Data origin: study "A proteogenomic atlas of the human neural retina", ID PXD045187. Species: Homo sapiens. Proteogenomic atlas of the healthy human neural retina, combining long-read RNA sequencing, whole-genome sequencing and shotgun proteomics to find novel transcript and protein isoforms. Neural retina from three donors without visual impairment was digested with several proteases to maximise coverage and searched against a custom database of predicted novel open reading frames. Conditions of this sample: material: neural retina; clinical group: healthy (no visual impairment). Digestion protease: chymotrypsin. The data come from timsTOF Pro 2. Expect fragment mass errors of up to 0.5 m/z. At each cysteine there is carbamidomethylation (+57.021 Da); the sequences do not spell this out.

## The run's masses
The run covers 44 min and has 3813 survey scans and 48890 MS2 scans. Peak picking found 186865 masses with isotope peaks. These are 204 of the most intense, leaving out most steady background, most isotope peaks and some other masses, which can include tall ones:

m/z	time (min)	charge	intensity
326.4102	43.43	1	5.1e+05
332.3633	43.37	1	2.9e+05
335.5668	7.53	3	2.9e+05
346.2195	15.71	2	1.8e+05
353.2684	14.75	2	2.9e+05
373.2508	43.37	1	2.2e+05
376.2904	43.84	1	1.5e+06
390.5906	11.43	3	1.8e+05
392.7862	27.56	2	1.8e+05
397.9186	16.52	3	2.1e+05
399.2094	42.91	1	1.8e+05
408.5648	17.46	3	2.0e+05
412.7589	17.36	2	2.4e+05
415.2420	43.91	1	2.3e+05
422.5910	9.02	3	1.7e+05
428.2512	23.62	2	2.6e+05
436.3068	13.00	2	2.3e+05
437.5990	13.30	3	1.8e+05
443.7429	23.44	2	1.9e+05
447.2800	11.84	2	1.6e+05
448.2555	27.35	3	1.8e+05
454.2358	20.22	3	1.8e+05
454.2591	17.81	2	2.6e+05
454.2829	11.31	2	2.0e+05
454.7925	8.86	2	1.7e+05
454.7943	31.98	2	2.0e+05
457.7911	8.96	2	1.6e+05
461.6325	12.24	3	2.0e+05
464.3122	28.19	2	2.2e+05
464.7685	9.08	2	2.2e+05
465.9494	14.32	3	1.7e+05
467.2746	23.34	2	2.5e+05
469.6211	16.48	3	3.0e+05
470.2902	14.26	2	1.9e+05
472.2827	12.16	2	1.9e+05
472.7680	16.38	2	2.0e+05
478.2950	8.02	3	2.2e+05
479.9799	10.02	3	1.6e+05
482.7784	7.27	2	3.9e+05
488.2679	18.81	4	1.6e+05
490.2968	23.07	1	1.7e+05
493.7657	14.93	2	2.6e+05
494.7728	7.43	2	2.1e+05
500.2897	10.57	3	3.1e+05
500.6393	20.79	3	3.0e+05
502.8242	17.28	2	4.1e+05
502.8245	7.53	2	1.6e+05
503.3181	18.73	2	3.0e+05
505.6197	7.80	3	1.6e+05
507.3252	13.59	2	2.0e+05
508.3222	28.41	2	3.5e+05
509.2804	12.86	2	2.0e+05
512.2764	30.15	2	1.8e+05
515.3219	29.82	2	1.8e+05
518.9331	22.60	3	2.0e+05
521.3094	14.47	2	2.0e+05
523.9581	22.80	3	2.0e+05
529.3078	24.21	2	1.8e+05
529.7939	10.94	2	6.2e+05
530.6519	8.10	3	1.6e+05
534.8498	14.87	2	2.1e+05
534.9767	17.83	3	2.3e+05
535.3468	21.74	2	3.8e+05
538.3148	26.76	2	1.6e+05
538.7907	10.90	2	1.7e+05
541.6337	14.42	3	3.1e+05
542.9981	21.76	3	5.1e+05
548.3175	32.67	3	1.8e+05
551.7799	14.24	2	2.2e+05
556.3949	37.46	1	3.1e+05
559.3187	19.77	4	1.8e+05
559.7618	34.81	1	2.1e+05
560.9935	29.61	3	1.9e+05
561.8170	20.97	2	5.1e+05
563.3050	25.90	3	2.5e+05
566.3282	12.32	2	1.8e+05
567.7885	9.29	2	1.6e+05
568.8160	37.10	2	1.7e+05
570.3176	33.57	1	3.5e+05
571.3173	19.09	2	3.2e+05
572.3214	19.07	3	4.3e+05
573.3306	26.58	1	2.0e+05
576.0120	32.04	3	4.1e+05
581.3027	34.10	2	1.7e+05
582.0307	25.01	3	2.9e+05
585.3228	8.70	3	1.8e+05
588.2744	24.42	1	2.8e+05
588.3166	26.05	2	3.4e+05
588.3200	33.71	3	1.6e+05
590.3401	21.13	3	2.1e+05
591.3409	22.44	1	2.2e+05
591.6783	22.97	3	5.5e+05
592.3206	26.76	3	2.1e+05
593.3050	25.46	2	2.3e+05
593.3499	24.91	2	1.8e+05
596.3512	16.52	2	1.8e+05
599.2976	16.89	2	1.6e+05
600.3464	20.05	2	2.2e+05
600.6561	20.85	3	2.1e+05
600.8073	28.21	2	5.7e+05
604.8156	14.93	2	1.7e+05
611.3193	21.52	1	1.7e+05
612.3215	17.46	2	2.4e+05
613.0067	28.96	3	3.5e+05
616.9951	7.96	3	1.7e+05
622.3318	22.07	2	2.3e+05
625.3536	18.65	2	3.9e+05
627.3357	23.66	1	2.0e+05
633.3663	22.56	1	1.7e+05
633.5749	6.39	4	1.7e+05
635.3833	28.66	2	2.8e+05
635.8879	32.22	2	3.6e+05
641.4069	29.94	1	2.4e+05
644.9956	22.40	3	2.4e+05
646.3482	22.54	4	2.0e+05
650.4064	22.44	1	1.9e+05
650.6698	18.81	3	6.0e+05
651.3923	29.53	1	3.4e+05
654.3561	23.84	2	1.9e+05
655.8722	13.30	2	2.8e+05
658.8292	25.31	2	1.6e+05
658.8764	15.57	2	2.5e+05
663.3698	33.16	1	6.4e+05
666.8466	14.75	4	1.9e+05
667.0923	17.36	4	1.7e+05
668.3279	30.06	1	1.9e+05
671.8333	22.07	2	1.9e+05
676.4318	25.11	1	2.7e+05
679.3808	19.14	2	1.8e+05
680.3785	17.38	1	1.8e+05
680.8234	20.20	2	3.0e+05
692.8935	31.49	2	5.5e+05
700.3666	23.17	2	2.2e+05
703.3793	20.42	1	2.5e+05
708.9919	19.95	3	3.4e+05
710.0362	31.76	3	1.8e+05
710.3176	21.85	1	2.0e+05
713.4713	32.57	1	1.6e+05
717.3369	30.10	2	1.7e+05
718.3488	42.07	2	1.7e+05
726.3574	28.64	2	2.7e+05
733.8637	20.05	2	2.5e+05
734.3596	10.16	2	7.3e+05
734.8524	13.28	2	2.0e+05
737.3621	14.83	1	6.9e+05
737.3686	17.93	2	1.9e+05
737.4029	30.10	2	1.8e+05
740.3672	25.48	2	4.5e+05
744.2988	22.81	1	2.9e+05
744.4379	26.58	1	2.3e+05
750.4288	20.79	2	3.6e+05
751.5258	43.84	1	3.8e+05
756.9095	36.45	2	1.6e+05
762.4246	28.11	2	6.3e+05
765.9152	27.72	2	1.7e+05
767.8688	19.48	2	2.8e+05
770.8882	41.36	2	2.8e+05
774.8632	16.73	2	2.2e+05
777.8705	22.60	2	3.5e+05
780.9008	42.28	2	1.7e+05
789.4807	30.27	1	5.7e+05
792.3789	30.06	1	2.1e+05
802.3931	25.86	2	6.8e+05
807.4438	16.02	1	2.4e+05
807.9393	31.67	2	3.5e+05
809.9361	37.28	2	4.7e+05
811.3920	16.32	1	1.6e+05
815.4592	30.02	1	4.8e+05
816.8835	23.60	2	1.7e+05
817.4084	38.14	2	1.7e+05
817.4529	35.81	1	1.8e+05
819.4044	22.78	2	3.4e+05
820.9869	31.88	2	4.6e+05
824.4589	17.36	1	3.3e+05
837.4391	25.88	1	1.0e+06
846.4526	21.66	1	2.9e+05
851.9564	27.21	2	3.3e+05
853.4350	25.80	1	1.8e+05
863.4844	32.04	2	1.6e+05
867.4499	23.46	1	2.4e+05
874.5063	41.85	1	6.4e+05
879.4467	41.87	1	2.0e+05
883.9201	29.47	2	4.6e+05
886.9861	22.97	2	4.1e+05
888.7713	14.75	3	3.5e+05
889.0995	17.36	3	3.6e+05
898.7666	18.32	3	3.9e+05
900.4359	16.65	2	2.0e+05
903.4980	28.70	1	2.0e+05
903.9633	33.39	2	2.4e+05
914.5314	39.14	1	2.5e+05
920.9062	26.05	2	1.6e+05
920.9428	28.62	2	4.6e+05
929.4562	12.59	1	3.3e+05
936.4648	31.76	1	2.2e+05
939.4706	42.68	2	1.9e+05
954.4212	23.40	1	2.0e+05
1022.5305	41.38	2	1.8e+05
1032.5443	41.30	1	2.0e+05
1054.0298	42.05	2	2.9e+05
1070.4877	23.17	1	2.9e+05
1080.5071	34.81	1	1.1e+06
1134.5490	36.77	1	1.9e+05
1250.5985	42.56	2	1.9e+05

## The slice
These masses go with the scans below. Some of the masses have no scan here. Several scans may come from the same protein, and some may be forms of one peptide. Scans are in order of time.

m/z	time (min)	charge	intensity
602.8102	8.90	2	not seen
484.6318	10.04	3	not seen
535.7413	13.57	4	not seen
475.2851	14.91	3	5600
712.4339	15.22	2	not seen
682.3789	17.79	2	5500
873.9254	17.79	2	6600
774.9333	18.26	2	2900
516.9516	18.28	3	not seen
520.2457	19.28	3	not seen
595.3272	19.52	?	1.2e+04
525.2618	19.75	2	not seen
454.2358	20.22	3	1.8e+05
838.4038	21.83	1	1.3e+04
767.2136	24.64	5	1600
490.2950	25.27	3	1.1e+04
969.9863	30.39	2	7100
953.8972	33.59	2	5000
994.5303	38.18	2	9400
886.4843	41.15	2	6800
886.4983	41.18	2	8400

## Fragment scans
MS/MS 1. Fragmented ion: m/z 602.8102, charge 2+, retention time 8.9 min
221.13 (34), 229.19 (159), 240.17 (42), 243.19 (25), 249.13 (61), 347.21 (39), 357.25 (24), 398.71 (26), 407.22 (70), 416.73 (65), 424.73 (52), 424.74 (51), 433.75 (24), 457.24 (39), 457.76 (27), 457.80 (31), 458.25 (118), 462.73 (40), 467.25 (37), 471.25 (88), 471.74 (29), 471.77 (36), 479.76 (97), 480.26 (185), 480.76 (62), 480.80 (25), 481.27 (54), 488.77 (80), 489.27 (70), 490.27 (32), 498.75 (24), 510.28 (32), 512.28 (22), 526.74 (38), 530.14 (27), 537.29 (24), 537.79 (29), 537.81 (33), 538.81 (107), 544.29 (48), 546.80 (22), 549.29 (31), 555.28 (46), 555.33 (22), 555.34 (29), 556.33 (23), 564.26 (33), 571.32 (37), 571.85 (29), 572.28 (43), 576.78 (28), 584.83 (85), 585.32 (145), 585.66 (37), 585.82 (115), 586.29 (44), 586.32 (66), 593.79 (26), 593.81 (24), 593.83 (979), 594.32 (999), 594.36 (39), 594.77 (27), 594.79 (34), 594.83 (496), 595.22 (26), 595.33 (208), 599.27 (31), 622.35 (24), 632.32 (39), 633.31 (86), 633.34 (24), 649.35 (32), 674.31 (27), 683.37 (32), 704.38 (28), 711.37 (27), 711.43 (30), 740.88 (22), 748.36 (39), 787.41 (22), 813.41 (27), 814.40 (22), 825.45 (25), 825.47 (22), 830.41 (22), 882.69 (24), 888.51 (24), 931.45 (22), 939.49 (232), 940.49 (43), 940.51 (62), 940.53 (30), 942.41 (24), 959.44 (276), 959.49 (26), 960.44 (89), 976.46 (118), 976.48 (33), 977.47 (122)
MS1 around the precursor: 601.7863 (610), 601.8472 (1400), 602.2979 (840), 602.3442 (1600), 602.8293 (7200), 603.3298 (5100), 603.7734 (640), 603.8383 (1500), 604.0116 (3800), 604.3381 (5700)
Explained peaks:
229.19 y_2 +PL
357.25 y_3 +Q
458.25 y_4 +T
555.28 y_5 +P
711.43 y_6 +R
825.45 y_7 +N
939.49 y_8 +N
538.81 y_9++ +H
976.46 b_8
249.13 b_2-NH3
632.32 b_5-H2O
633.31 b_5-NH3
830.41 b_7-H2O
959.44 b_8-NH3
593.83 parent-H2O++
940.49 y_8 isotope
Candidate: QHNNRPTQPL
Confidence: 99%

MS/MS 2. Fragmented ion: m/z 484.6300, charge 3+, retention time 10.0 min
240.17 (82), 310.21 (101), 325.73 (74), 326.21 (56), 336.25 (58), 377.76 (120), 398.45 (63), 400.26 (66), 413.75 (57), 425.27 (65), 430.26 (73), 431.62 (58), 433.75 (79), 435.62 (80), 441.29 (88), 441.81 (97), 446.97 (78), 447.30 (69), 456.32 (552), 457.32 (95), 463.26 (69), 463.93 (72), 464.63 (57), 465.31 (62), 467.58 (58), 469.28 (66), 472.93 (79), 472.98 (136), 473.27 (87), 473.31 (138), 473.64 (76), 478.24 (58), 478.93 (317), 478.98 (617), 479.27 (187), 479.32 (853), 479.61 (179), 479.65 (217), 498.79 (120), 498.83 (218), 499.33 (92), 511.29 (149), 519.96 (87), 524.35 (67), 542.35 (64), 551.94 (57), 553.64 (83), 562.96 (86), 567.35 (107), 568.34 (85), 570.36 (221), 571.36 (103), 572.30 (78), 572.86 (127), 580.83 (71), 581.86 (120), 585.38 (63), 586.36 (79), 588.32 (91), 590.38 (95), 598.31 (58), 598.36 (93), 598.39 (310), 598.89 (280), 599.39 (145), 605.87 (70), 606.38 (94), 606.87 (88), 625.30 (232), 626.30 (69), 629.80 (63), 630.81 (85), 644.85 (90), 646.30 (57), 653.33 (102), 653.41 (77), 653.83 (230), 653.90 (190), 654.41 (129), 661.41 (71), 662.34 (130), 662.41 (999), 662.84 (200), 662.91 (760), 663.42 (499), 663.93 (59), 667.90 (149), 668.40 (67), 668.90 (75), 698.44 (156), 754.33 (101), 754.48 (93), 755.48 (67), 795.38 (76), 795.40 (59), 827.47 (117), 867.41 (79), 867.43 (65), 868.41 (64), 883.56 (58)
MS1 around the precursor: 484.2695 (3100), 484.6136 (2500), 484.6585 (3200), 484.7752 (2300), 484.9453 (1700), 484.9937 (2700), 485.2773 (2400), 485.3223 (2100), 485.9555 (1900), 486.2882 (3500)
Explained peaks:
456.32 y_4
570.36 y_5 +N
698.44 y_6 +K
827.47 y_7 +E
598.39 y_10++ +VRI
662.41 y_11++ +Q
625.30 b_5
754.33 b_6 +E
377.76 b_6++
441.81 b_7++ +K
498.83 b_8++ +N
240.17 b_2-NH3
478.98 parent-H2O+++
457.32 y_4 isotope
571.36 y_5 isotope
626.30 b_5 isotope
Candidate: KQVRIEKNPARL
Confidence: 99%

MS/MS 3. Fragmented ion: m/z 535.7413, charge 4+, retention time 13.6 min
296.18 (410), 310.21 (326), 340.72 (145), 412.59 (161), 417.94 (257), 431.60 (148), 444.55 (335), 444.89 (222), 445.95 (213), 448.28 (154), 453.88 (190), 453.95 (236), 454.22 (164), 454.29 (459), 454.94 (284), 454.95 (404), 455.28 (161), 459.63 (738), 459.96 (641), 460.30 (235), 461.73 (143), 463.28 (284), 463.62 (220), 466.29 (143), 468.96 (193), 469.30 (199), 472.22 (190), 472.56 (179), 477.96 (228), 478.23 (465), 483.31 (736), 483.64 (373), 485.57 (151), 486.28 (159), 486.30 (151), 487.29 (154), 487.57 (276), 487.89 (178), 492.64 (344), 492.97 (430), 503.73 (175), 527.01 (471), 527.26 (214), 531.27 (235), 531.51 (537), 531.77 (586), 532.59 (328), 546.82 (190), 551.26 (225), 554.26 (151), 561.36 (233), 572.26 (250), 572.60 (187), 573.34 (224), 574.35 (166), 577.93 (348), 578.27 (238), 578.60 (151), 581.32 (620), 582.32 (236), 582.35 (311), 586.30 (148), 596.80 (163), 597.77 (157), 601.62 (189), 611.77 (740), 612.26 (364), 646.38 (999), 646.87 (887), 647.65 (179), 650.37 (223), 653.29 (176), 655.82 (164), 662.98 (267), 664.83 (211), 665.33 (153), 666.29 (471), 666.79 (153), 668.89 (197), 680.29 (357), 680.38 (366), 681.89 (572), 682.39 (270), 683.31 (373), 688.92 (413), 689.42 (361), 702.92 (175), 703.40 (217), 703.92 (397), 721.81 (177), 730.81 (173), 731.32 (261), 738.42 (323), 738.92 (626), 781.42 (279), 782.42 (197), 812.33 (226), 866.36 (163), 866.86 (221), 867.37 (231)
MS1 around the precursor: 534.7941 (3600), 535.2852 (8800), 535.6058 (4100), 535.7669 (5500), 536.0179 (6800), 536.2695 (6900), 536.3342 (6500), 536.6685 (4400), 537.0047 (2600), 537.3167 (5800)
Explained peaks:
310.21 y_2 +KY
466.29 y_4 +GV
581.32 y_5 +D
680.38 y_6 +V
781.42 y_7 +T
664.83 y_12++
683.31 b_6
812.33 b_7 +E
503.73 b_9++ +HG
611.77 b_11++ +SE
730.81 b_13++ +HT
866.36 b_16++ +VDG
296.18 a_2
531.51 parent-H2O++++
582.32 y_5 isotope
Candidate: HWGSTNEHGSEHTVDGVKY
Confidence: 99%

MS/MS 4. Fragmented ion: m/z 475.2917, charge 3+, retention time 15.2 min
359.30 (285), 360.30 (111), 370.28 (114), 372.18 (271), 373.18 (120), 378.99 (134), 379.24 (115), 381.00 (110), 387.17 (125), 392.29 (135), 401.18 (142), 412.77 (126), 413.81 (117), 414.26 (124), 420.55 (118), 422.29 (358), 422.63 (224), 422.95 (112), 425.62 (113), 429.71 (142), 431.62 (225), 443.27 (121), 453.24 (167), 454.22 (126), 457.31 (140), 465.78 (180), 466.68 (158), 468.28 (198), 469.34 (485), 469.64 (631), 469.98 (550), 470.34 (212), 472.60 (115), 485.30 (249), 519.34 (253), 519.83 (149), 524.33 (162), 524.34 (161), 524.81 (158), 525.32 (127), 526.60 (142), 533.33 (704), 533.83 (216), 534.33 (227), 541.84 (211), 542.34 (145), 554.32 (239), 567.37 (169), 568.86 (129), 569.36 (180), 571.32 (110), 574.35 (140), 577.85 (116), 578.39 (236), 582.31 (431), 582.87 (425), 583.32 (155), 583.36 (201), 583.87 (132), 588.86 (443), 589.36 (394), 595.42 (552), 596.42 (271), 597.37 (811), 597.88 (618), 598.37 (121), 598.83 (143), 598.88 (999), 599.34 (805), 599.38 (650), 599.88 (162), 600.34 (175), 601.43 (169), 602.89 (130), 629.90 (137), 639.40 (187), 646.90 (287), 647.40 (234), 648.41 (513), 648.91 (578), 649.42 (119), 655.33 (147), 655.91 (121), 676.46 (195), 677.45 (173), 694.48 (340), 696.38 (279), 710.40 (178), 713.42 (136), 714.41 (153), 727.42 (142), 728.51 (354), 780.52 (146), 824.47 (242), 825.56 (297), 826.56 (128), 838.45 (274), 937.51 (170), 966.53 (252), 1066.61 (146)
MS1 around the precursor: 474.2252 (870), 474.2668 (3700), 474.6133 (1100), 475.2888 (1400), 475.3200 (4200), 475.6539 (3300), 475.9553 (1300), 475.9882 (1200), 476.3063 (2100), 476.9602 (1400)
Explained peaks:
359.30 y_3 +KVL
728.51 y_6 +KLQ
825.56 y_7 +P
598.88 y_11++
648.41 y_12++ +V
414.26 b_4
485.30 b_5 +A
599.34 b_6 +N
696.38 b_7 +P
824.47 b_8 +K
412.77 b_8++
937.51 b_9 +L
533.33 b_10++ +Q
597.37 b_11++ +K
646.90 b_12++ +V
468.28 b_5-NH3
826.56 y_7 isotope
Candidate: KVGEANPKLQKVL
Confidence: 99%

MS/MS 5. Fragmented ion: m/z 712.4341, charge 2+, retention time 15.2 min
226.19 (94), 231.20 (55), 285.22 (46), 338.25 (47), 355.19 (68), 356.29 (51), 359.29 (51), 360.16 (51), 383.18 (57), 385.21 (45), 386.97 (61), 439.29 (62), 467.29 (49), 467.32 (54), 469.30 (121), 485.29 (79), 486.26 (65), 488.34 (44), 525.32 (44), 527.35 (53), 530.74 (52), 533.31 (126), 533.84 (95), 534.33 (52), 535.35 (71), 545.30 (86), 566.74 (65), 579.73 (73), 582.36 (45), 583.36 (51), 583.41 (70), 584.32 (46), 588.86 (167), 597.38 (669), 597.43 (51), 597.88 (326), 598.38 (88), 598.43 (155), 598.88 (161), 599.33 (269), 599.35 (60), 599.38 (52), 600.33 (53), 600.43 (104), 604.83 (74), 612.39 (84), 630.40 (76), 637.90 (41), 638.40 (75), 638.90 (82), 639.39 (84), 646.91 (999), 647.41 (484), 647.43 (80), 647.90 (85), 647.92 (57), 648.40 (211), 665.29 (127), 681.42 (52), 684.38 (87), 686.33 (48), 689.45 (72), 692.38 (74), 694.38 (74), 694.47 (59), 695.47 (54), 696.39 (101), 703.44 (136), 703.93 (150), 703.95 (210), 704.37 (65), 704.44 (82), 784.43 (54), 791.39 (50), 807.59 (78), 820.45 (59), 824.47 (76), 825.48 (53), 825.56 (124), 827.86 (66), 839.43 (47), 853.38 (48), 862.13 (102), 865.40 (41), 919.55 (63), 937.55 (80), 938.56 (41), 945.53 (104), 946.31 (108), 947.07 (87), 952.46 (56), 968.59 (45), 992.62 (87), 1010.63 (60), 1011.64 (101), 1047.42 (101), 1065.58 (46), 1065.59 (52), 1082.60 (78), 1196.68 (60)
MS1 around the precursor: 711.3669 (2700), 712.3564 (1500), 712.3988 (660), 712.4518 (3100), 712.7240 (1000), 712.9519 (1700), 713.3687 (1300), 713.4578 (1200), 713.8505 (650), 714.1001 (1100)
Same neutral mass as scan 4, in a different charge state and at about the same time. Recurring here: that scan's b_7, b_8, b_9, b_10++, b_11++, b_12++, y_3 and y_7.
Explained peaks:
231.20 y_2 +VL
359.29 y_3 +K
600.43 y_5 +LQ
825.56 y_7 +PK
1010.63 y_9 +AN
1196.68 y_11 +GE
285.22 b_3 +KVG
485.29 b_5 +EA
599.33 b_6 +N
696.39 b_7 +P
824.47 b_8 +K
937.55 b_9 +L
1065.59 b_10 +Q
533.31 b_10++
597.38 b_11++ +K
646.91 b_12++ +V
583.41 y_5-NH3
992.62 y_9-H2O
467.32 b_5-H2O
919.55 b_9-H2O
469.30 y_4-H2O or b_9++
703.44 parent-H2O++
938.56 b_9 isotope
Candidate: KVGEANPKLQKVL
Confidence: 99%

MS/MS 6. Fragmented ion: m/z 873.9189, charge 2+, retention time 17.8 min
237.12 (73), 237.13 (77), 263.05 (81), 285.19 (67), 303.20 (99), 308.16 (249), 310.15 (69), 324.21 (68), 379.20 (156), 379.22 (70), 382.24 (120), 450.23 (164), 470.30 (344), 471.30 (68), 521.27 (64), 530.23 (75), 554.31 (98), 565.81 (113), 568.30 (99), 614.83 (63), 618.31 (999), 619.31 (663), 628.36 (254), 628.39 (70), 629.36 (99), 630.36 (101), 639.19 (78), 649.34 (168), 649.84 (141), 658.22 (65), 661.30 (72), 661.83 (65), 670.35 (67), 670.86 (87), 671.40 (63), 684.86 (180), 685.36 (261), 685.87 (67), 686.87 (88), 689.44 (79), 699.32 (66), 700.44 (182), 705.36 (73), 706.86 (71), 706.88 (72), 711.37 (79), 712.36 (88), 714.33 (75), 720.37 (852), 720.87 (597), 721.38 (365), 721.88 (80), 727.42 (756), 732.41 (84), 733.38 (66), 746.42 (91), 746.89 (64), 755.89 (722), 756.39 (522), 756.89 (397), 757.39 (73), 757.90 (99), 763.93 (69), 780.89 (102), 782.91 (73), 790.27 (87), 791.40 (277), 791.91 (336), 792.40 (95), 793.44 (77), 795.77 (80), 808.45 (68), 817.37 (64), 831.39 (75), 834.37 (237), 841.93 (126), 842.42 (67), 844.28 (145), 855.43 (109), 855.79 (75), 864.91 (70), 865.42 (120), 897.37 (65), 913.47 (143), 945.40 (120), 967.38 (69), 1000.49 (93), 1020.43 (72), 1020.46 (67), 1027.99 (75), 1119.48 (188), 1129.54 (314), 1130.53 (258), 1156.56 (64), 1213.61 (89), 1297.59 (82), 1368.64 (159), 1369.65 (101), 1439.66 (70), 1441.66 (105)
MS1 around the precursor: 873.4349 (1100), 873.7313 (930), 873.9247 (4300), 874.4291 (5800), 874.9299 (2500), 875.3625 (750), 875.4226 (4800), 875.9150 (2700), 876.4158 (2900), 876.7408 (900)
Explained peaks:
237.13 y_2 +AM(+15.99)
308.16 y_3 +A
379.20 y_4 +A
450.23 y_5 +A
521.27 y_6 +A
618.31 y_7 +P
834.37 y_9 +SE
1020.43 y_11 +GE
1119.48 y_12 +V
470.30 b_4
628.36 b_6 +SA
727.42 b_7 +V
913.47 b_9 +GE
1000.49 b_10 +S
1129.54 b_11 +E
1297.59 b_13 +PA
649.34 b_13++
1368.64 b_14 +A
684.86 b_14++
1439.66 b_15 +A
720.37 b_15++
755.89 b_16++ +A
791.40 b_17++ +A
945.40 y_10-H2O
324.21 b_3-NH3
864.91 parent-H2O++
471.30 b_4 isotope
1130.53 b_11 isotope
1369.65 b_14 isotope
Candidate: RALESAVGESEPAAAAAM(+15.99)
Confidence: 99%

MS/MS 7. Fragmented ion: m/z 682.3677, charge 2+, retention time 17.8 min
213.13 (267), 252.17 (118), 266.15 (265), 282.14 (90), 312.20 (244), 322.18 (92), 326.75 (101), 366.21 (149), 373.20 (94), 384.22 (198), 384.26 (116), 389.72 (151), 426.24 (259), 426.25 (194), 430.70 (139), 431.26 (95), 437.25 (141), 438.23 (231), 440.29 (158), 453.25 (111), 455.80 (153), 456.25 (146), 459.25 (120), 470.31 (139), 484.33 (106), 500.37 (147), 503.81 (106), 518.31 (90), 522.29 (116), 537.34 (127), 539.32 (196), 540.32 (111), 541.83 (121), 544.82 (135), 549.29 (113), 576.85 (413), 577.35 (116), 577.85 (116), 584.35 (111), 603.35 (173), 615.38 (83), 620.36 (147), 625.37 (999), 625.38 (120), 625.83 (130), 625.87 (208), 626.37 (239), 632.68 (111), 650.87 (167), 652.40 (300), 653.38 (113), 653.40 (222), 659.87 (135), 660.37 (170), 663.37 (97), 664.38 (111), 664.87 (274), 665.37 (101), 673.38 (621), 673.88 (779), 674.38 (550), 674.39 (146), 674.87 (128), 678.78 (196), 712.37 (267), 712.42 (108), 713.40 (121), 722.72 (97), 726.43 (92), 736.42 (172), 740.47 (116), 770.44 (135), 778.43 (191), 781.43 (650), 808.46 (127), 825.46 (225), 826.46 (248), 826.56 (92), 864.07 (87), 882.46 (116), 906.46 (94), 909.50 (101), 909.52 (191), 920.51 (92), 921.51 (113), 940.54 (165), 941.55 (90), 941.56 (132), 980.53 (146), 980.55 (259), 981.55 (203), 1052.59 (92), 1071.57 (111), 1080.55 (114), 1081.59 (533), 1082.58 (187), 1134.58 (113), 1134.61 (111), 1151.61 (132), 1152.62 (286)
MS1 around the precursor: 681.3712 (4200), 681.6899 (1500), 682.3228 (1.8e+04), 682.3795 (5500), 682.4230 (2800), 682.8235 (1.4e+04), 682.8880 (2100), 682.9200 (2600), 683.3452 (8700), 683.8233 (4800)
Explained peaks:
213.13 y_2 +GH
312.20 y_3 +V
426.24 y_4 +N
539.32 y_5 +I
652.40 y_6 +I
781.43 y_7 +E
909.52 y_8 +K
980.55 y_9 +A
1081.59 y_10 +T
1152.62 y_11 +A
576.85 y_11++
625.37 y_12++ +P
384.22 b_4
712.37 b_7 +AKE
825.46 b_8 +I
1052.59 b_10 +IN
1151.61 b_11 +V
522.29 y_5-NH3
266.15 b_3-NH3
366.21 b_4-H2O
437.25 b_5-H2O
438.23 b_5-NH3
808.46 b_8-NH3
920.51 b_9-H2O
921.51 b_9-NH3
1134.61 b_11-NH3 or y_11-H2O
673.38 parent-H2O++
653.38 y_6 isotope
981.55 y_9 isotope
1082.58 y_10 isotope
Candidate: NPATAKEIINVGH
Confidence: 99%

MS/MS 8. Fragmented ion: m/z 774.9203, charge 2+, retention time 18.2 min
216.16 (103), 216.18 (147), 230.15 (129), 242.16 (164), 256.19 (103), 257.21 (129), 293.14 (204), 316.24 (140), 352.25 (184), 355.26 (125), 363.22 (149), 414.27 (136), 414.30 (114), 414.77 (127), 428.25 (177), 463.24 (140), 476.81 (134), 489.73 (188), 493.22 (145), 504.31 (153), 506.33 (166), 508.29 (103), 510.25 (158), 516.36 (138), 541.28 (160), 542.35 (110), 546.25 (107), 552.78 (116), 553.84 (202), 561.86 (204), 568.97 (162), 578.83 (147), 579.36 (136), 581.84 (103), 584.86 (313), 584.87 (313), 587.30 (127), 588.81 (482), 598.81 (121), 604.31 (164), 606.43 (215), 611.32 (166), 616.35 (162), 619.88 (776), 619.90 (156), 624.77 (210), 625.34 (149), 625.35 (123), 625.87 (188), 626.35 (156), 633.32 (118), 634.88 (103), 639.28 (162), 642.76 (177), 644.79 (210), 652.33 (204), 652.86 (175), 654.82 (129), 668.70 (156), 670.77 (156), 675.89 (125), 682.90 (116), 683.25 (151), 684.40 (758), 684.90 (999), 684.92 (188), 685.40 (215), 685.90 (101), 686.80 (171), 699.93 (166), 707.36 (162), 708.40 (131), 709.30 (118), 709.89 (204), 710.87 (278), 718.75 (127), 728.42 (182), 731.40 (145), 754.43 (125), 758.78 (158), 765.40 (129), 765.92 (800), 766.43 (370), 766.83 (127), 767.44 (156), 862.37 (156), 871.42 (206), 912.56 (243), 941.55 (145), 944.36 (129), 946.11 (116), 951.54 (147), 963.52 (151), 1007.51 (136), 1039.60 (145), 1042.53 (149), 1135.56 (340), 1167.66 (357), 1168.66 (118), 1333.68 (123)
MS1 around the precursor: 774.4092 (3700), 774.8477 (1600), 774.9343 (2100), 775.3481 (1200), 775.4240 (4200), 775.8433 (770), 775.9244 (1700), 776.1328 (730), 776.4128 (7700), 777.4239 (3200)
Explained peaks:
510.25 y_4
1007.51 y_8
1135.56 y_9 +Q
1333.68 y_11 +VV
216.18 b_2 +SK
414.27 b_4 +VV
1039.60 b_9
1167.66 b_10 +Q
619.88 b_11++ +A
684.40 b_12++ +E
293.14 y_2-H2O
493.22 y_4-NH3
765.92 parent-H2O++
1168.66 b_10 isotope
Candidate: SKVVQERLVQAEY
Confidence: 99%

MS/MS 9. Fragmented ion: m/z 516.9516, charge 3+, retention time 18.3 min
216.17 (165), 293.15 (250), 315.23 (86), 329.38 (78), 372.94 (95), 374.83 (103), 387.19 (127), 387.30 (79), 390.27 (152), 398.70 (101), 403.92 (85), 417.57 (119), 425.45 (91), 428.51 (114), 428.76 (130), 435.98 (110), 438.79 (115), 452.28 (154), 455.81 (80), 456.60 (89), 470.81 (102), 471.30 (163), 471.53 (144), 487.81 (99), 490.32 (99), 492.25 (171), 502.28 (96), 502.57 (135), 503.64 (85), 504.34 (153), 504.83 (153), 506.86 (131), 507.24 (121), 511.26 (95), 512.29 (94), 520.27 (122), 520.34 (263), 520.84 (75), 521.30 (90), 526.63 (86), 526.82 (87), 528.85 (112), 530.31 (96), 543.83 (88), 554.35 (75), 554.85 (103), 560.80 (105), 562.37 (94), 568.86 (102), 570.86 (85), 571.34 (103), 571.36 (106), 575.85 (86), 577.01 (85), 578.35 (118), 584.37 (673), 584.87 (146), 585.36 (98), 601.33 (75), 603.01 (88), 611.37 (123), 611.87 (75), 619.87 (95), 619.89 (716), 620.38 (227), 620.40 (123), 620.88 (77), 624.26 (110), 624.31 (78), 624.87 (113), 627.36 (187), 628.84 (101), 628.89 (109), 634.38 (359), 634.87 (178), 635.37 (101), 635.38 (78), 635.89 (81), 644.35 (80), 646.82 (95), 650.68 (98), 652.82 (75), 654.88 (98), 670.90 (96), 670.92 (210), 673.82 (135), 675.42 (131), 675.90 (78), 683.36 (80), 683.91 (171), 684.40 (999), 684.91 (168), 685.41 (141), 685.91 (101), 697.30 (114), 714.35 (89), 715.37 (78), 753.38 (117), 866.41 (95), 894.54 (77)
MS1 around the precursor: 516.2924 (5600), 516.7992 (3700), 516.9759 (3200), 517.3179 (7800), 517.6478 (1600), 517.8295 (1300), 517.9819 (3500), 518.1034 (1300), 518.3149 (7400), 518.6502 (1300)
Same neutral mass as scan 8, in a different charge state and at about the same time. The peaks in common include that scan's b_2, b_11++ and b_12++.
Explained peaks:
504.34 y_8++
216.17 b_2 +SK
315.23 b_3 +V
470.81 b_8++
520.34 b_9++ +V
584.37 b_10++ +Q
619.89 b_11++ +A
684.40 b_12++ +E
Candidate: SKVVQERLVQAEY
Confidence: 99%

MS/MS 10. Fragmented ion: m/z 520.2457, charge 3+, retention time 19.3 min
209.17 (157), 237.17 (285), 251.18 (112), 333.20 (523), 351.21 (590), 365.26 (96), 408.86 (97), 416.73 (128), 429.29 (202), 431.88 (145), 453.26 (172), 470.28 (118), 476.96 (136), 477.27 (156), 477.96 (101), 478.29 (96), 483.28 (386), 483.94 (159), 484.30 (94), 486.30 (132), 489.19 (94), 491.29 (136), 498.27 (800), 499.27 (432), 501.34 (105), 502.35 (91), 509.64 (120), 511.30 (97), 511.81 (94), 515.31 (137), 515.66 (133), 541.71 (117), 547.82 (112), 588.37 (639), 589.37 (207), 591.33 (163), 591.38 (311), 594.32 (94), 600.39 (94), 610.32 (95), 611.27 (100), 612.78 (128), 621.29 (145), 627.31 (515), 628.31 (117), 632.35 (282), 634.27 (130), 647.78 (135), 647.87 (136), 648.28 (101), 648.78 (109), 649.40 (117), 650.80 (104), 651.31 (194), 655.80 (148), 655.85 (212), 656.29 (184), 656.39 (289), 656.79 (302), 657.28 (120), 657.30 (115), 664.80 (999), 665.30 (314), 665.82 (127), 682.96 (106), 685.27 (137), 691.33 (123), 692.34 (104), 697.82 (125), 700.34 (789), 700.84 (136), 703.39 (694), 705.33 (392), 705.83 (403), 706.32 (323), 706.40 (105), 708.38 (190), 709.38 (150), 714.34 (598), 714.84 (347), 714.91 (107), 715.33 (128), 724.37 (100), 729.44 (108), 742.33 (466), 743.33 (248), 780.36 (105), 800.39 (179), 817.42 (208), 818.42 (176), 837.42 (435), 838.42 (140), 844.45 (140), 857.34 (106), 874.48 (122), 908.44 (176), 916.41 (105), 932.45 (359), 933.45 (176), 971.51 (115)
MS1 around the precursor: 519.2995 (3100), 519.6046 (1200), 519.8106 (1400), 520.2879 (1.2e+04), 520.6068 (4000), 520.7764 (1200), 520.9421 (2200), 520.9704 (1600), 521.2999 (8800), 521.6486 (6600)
Explained peaks:
588.37 y_5
703.39 y_6 +D
817.42 y_7 +N
932.45 y_8 +D
237.17 b_2 +HV
351.21 b_3 +N
498.27 b_4 +F
627.31 b_5 +E
742.33 b_6 +D
486.30 b_8++ +ND
621.29 b_10++ +NR
664.80 b_11++ +S
714.34 b_12++ +V
333.20 b_3-H2O
610.32 b_5-NH3
209.17 a_2
589.37 y_5 isotope
628.31 b_5 isotope
743.33 b_6 isotope
933.45 y_8 isotope
Candidate: HVNFEDNDNRSVL
Confidence: 99%

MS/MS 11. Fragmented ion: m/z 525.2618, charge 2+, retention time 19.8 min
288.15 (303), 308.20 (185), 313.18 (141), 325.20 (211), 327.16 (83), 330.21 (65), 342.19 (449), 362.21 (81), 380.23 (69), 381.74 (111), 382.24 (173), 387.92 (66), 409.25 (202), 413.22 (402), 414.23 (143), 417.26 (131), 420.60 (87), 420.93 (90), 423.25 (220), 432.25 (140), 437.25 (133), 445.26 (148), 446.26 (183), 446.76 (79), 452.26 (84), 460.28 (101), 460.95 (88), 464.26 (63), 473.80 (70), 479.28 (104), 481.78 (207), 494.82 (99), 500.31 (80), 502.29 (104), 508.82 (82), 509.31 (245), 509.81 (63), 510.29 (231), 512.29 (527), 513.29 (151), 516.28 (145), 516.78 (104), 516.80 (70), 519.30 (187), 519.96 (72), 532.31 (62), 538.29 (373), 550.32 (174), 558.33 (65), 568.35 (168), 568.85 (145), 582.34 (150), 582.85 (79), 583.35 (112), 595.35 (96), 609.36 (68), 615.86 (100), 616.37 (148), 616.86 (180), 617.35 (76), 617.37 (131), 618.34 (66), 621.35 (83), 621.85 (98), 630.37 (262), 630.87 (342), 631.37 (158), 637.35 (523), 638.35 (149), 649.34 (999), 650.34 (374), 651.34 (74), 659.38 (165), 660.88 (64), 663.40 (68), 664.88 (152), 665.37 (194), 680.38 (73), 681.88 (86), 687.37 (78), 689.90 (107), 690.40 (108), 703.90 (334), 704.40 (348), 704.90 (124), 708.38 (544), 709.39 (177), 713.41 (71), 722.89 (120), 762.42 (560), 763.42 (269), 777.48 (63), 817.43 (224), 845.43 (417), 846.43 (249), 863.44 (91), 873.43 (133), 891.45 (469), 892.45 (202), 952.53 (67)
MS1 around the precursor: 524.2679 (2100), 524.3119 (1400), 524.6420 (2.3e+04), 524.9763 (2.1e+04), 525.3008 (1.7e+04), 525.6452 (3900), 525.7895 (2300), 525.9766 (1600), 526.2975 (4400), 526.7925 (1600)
Explained peaks:
342.19 y_2 +HW
413.22 y_3 +A
512.29 y_4 +V
649.34 y_5 +H
762.42 y_6 +L
381.74 y_6++
891.45 y_7 +E
446.26 y_7++
481.78 y_8++ +A
288.15 b_3 +SAE
538.29 b_5 +LH
637.35 b_6 +V
708.38 b_7 +A
845.43 b_8 +H
873.43 y_7-H2O
690.40 b_7-H2O
609.36 a_6
680.38 a_7
325.20 y_5++ or y_2-NH3
516.28 parent-H2O++
414.23 y_3 isotope
513.29 y_4 isotope
638.35 b_6 isotope
650.34 y_5 isotope
709.39 b_7 isotope
763.42 y_6 isotope
846.43 b_8 isotope
892.45 y_7 isotope
Candidate: SAELHVAHW
Confidence: 99%

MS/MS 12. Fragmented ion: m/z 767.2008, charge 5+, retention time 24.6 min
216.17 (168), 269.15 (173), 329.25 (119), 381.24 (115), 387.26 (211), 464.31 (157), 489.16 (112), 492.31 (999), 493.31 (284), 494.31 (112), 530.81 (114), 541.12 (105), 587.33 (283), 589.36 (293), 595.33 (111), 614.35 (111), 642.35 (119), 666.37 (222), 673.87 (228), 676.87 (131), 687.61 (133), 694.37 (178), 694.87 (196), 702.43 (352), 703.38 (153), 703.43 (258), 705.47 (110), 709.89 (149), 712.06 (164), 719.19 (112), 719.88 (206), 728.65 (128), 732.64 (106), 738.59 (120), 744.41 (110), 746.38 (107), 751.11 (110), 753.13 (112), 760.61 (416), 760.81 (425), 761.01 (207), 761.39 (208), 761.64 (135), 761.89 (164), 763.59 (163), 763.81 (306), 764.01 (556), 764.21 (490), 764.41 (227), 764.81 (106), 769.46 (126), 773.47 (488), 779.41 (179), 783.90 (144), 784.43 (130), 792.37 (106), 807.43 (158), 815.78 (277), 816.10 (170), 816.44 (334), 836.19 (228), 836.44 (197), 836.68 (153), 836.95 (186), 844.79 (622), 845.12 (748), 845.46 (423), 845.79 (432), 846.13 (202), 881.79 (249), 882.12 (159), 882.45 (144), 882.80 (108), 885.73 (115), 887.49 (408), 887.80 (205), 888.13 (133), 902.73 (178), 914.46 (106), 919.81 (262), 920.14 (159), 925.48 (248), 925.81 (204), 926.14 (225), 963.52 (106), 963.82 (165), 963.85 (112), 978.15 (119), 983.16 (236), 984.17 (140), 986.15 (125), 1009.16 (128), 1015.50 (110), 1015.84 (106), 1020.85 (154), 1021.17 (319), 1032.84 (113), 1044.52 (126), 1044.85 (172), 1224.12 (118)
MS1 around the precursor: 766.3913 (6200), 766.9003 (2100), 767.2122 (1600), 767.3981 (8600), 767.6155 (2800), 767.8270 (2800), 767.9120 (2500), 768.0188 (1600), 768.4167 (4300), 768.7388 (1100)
Explained peaks:
269.15 y_2 +SY
845.12 y_23+++
216.17 b_2 +SK
329.25 b_3 +L
492.31 b_4 +Y
589.36 b_5 +P
702.43 b_6 +I
773.47 b_7 +A
387.26 b_7++
887.49 b_8 +N
694.37 b_13++
1021.17 b_19++
764.01 parent-H2O^5
493.31 b_4 isotope
703.38 b_6 isotope
Candidate: SKLYPIANGNNQSPVDIKTSETKHDTSLKPISVSY
Confidence: 99%

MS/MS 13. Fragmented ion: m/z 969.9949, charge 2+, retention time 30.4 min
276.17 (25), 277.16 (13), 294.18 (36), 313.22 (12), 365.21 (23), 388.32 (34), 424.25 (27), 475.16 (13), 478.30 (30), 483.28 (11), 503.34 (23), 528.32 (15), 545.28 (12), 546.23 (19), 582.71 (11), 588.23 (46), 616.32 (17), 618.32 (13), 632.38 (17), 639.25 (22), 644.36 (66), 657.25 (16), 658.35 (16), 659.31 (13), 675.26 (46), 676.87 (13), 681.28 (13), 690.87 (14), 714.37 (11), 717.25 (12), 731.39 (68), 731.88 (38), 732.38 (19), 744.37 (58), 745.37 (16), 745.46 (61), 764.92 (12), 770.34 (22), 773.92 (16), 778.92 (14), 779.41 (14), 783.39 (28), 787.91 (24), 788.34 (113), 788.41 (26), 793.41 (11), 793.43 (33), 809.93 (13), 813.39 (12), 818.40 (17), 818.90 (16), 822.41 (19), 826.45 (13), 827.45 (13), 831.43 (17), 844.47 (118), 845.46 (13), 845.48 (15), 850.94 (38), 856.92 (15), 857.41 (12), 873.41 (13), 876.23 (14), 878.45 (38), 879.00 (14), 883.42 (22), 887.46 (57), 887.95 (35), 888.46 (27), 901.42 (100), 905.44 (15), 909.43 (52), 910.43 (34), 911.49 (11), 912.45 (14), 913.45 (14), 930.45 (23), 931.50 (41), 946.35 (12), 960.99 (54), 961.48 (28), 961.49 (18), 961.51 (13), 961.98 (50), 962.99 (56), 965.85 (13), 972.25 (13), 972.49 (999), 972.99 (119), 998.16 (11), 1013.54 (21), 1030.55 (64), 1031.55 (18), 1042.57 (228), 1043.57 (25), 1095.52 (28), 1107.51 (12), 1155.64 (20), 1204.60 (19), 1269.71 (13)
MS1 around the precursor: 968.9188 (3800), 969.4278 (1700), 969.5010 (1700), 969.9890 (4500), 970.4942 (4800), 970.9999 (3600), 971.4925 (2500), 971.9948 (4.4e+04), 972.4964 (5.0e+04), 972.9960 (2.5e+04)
Explained peaks:
294.18 y_2 +QF
365.21 y_3 +A
478.30 y_4 +L
909.43 y_8
1095.52 y_10 +SV
644.36 b_5
731.39 b_6 +S
844.47 b_7 +I
931.50 b_8 +S
1030.55 b_9 +V
788.34 b_14++
276.17 y_2-H2O
588.23 y_5-H2O
1013.54 b_9-NH3
960.99 parent-H2O++
845.46 b_7 isotope
910.43 y_8 isotope
1031.55 b_9 isotope
Candidate: IICKESISVSSEQLAQF
Confidence: 99%

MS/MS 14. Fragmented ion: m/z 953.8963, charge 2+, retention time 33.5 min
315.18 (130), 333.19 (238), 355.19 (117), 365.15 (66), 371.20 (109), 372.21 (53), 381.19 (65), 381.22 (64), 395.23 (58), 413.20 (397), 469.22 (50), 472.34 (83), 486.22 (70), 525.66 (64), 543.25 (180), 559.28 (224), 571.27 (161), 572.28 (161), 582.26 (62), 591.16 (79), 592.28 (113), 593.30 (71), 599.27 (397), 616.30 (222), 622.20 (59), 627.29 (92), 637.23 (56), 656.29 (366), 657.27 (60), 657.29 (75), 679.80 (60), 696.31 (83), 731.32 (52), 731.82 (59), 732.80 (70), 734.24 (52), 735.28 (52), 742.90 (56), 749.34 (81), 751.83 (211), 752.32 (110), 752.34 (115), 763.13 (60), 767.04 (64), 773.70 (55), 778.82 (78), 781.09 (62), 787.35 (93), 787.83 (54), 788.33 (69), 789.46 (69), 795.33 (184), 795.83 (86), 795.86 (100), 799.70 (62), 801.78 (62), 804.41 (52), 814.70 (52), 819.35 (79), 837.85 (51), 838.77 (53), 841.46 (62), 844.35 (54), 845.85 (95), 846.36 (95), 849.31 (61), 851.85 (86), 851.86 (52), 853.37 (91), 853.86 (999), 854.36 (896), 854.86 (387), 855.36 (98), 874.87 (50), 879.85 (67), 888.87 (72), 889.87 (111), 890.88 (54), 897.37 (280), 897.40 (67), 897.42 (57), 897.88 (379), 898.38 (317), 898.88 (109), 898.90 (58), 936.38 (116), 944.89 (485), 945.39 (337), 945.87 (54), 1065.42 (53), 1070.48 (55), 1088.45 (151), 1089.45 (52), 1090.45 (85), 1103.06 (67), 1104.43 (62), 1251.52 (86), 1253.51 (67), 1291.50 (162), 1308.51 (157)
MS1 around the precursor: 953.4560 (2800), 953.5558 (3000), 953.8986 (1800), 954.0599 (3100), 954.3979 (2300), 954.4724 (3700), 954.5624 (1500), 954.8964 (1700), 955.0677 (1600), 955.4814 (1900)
Explained peaks:
333.19 y_2 +QW
559.28 y_4 +PE
616.30 y_5 +G
1088.45 y_9
1251.52 y_10 +Y
1308.51 y_11 +G
853.86 y_14++ +PDW
897.37 y_15++ +S
413.20 b_4
599.27 b_5 +W
656.29 b_6 +G
819.35 b_7 +Y
1291.50 b_11
851.85 b_15++
315.18 y_2-H2O
841.46 y_7-NH3
1070.48 y_9-H2O
395.23 b_4-H2O
571.27 a_5
944.89 parent-H2O++
657.27 b_6 isotope
1089.45 y_9 isotope
Candidate: (+42.01)-ASPDWGYDDKNGPEQW
Confidence: 99%

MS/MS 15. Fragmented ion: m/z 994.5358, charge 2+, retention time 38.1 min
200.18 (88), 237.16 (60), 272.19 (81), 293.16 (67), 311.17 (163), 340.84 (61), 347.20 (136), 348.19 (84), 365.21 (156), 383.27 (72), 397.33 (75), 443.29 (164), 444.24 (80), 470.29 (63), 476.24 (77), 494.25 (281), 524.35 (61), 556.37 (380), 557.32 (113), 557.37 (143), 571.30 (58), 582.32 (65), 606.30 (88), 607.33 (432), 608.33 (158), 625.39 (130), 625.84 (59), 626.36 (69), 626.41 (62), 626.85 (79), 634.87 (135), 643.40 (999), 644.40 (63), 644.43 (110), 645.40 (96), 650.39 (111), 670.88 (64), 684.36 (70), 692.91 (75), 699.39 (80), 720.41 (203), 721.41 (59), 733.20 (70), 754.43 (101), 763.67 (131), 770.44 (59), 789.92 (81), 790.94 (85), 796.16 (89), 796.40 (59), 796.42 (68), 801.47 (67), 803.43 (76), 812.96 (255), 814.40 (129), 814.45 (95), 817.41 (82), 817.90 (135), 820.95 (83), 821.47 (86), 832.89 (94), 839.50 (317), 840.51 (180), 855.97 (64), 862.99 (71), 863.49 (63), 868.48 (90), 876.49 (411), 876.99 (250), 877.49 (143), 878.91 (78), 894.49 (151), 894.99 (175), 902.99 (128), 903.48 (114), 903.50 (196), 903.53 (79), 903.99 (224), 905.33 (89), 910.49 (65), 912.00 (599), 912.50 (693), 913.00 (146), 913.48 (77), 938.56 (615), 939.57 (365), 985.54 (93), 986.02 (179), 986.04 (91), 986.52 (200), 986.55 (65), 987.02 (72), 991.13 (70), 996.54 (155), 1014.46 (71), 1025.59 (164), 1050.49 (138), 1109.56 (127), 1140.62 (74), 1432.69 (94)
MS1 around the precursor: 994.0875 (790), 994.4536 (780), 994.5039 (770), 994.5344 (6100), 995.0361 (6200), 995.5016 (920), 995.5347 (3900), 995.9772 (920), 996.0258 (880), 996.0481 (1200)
Explained peaks:
237.16 y_2 +AF
365.21 y_3 +Q
494.25 y_4 +E
607.33 y_5 +L
720.41 y_6 +L
1050.49 y_9 +SNE
1432.69 y_13
894.49 y_16++ +KNL
443.29 b_4
556.37 b_5 +L
643.40 b_6 +S
839.50 b_8 +PV
938.56 b_9 +V
1025.59 b_10 +S
634.87 b_12++ +NE
876.49 b_16++
912.00 b_17++ +A
347.20 y_3-H2O
476.24 y_4-H2O
311.17 b_3-H2O
625.39 b_6-H2O
821.47 b_8-H2O
985.54 parent-H2O++
557.32 b_5 isotope
608.33 y_5 isotope
644.40 b_6 isotope
721.41 y_6 isotope
840.51 b_8 isotope
939.57 b_9 isotope
Candidate: TVKNLSPVVSNELLEQAF
Confidence: 99%

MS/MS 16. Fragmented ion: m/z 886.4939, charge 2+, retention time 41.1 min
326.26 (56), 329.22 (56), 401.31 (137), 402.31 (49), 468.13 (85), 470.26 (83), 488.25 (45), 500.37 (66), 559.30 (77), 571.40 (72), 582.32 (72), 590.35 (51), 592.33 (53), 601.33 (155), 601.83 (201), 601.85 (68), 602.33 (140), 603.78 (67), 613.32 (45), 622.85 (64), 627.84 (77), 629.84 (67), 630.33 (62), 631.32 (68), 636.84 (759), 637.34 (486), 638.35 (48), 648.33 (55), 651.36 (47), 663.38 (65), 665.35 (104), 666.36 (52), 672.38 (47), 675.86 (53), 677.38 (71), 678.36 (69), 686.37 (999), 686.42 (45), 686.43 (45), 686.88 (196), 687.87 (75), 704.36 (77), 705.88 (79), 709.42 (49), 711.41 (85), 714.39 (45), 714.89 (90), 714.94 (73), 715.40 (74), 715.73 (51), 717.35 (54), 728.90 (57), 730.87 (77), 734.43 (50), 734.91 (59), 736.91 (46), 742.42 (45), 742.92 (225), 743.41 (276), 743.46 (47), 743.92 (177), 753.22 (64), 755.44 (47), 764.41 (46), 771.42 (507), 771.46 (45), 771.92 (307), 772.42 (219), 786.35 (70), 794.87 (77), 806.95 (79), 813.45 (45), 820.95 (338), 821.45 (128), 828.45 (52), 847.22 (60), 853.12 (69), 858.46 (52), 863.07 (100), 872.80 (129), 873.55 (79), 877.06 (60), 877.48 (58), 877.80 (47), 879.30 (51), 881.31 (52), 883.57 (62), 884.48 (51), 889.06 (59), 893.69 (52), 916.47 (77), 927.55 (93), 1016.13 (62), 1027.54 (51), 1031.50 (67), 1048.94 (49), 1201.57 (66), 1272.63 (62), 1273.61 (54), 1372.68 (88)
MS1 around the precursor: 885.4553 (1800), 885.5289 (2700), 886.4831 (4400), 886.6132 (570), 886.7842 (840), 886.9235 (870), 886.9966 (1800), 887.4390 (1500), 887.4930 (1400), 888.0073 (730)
Explained peaks:
401.31 y_4
500.37 y_5 +V
571.40 y_6 +A
927.55 y_10
488.25 b_5
559.30 b_6 +A
630.33 b_7 +A
717.35 b_8 +S
916.47 b_10 +KA
1031.50 b_11 +D
1201.57 b_13 +GL
601.33 b_13++
1272.63 b_14 +A
636.84 b_14++
686.37 b_15++ +V
771.42 b_17++ +IG
820.95 b_18++ +V
470.26 b_5-H2O
828.45 b_9-NH3
742.92 y_16++ or b_16++
402.31 y_4 isotope
1273.61 b_14 isotope
Candidate: SSLAEAASKADGLAVIGVL
Confidence: 99%

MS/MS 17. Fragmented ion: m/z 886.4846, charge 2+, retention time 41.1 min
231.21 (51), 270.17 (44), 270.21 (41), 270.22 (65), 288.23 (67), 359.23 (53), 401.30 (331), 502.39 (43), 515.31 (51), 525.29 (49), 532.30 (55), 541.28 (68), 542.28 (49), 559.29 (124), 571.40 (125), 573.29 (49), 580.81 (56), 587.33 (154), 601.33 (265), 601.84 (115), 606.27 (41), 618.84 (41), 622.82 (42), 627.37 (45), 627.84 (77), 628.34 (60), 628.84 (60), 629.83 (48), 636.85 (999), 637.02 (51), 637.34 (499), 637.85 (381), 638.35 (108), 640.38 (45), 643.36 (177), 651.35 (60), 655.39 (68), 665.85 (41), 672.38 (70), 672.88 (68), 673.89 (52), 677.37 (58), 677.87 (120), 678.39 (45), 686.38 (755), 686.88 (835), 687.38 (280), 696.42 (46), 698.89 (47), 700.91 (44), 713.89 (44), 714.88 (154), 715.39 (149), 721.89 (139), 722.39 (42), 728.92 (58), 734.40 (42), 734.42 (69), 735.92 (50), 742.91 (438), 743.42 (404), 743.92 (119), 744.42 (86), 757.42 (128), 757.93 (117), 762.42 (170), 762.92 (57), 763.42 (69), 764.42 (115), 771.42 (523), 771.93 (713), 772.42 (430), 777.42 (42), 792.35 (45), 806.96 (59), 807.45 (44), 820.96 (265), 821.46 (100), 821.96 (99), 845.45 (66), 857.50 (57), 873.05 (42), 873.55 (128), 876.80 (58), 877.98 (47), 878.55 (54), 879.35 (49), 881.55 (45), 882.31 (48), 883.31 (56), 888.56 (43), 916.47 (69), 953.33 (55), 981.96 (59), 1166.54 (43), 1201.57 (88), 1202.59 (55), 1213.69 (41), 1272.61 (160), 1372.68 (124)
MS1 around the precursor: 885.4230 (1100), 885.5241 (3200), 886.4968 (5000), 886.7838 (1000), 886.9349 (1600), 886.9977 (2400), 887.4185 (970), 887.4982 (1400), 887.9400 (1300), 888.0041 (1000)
The same precursor as scan 16 and at about the same time. Recurring here: scan 16's b_13++, b_14, b_14++, b_15++, b_17++, b_18++, y_4 and y_6.
Explained peaks:
231.21 y_2 +VL
401.30 y_4 +IG
571.40 y_6 +AV
1213.69 y_13
643.36 y_14++ +A
359.23 b_4
559.29 b_6 +EA
845.45 b_9 +ASK
916.47 b_10 +A
1201.57 b_13 +DGL
601.33 b_13++
1272.61 b_14 +A
636.85 b_14++
686.38 b_15++ +V
771.42 b_17++ +IG
820.96 b_18++ +V
541.28 b_6-H2O
742.91 y_16++ or b_16++
1202.59 b_13 isotope
Candidate: SSLAEAASKADGLAVIGVL
Confidence: 90%

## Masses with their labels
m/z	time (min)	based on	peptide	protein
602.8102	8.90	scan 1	QHNNRPTQPL	CA1
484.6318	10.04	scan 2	KQVRIEKNPARL	PSPC1
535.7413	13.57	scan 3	HWGSTNEHGSEHTVDGVKY	CA1
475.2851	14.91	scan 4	KVGEANPKLQKVL	CA1
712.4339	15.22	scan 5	KVGEANPKLQKVL	CA1
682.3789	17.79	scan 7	NPATAKEIINVGH	CA1
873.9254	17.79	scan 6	RALESAVGESEPAAAAAM(+15.99)	PSPC1
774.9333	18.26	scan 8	SKVVQERLVQAEY	PPT1
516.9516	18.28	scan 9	SKVVQERLVQAEY	PPT1
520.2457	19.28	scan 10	HVNFEDNDNRSVL	CA1
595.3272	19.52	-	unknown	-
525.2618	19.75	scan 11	SAELHVAHW	CA1
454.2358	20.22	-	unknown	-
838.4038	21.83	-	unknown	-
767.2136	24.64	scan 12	SKLYPIANGNNQSPVDIKTSETKHDTSLKPISVSY	CA1
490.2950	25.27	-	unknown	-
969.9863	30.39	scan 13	IICKESISVSSEQLAQF	CA1
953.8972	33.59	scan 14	(+42.01)-ASPDWGYDDKNGPEQW	CA1
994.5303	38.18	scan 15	TVKNLSPVVSNELLEQAF	PSPC1
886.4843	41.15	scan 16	SSLAEAASKADGLAVIGVL	CA1
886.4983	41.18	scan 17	SSLAEAASKADGLAVIGVL	CA1

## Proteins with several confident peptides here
- Scans 1, 3, 4, 5, 7, 10, 11, 12, 13, 14, 16 and 17: 10 peptides of Carbonic anhydrase 1 (CA1, P00915). These scans cover residues 2-65, 68-80, 97-124, 130-148, 150-162, 211-227 and 243-252 of its 261 residues.
- Scans 2, 6 and 15: 3 peptides of Paraspeckle component 1 (PSPC1, Q8WXF1). These scans cover residues 8-37 and 159-176 of its 523 residues.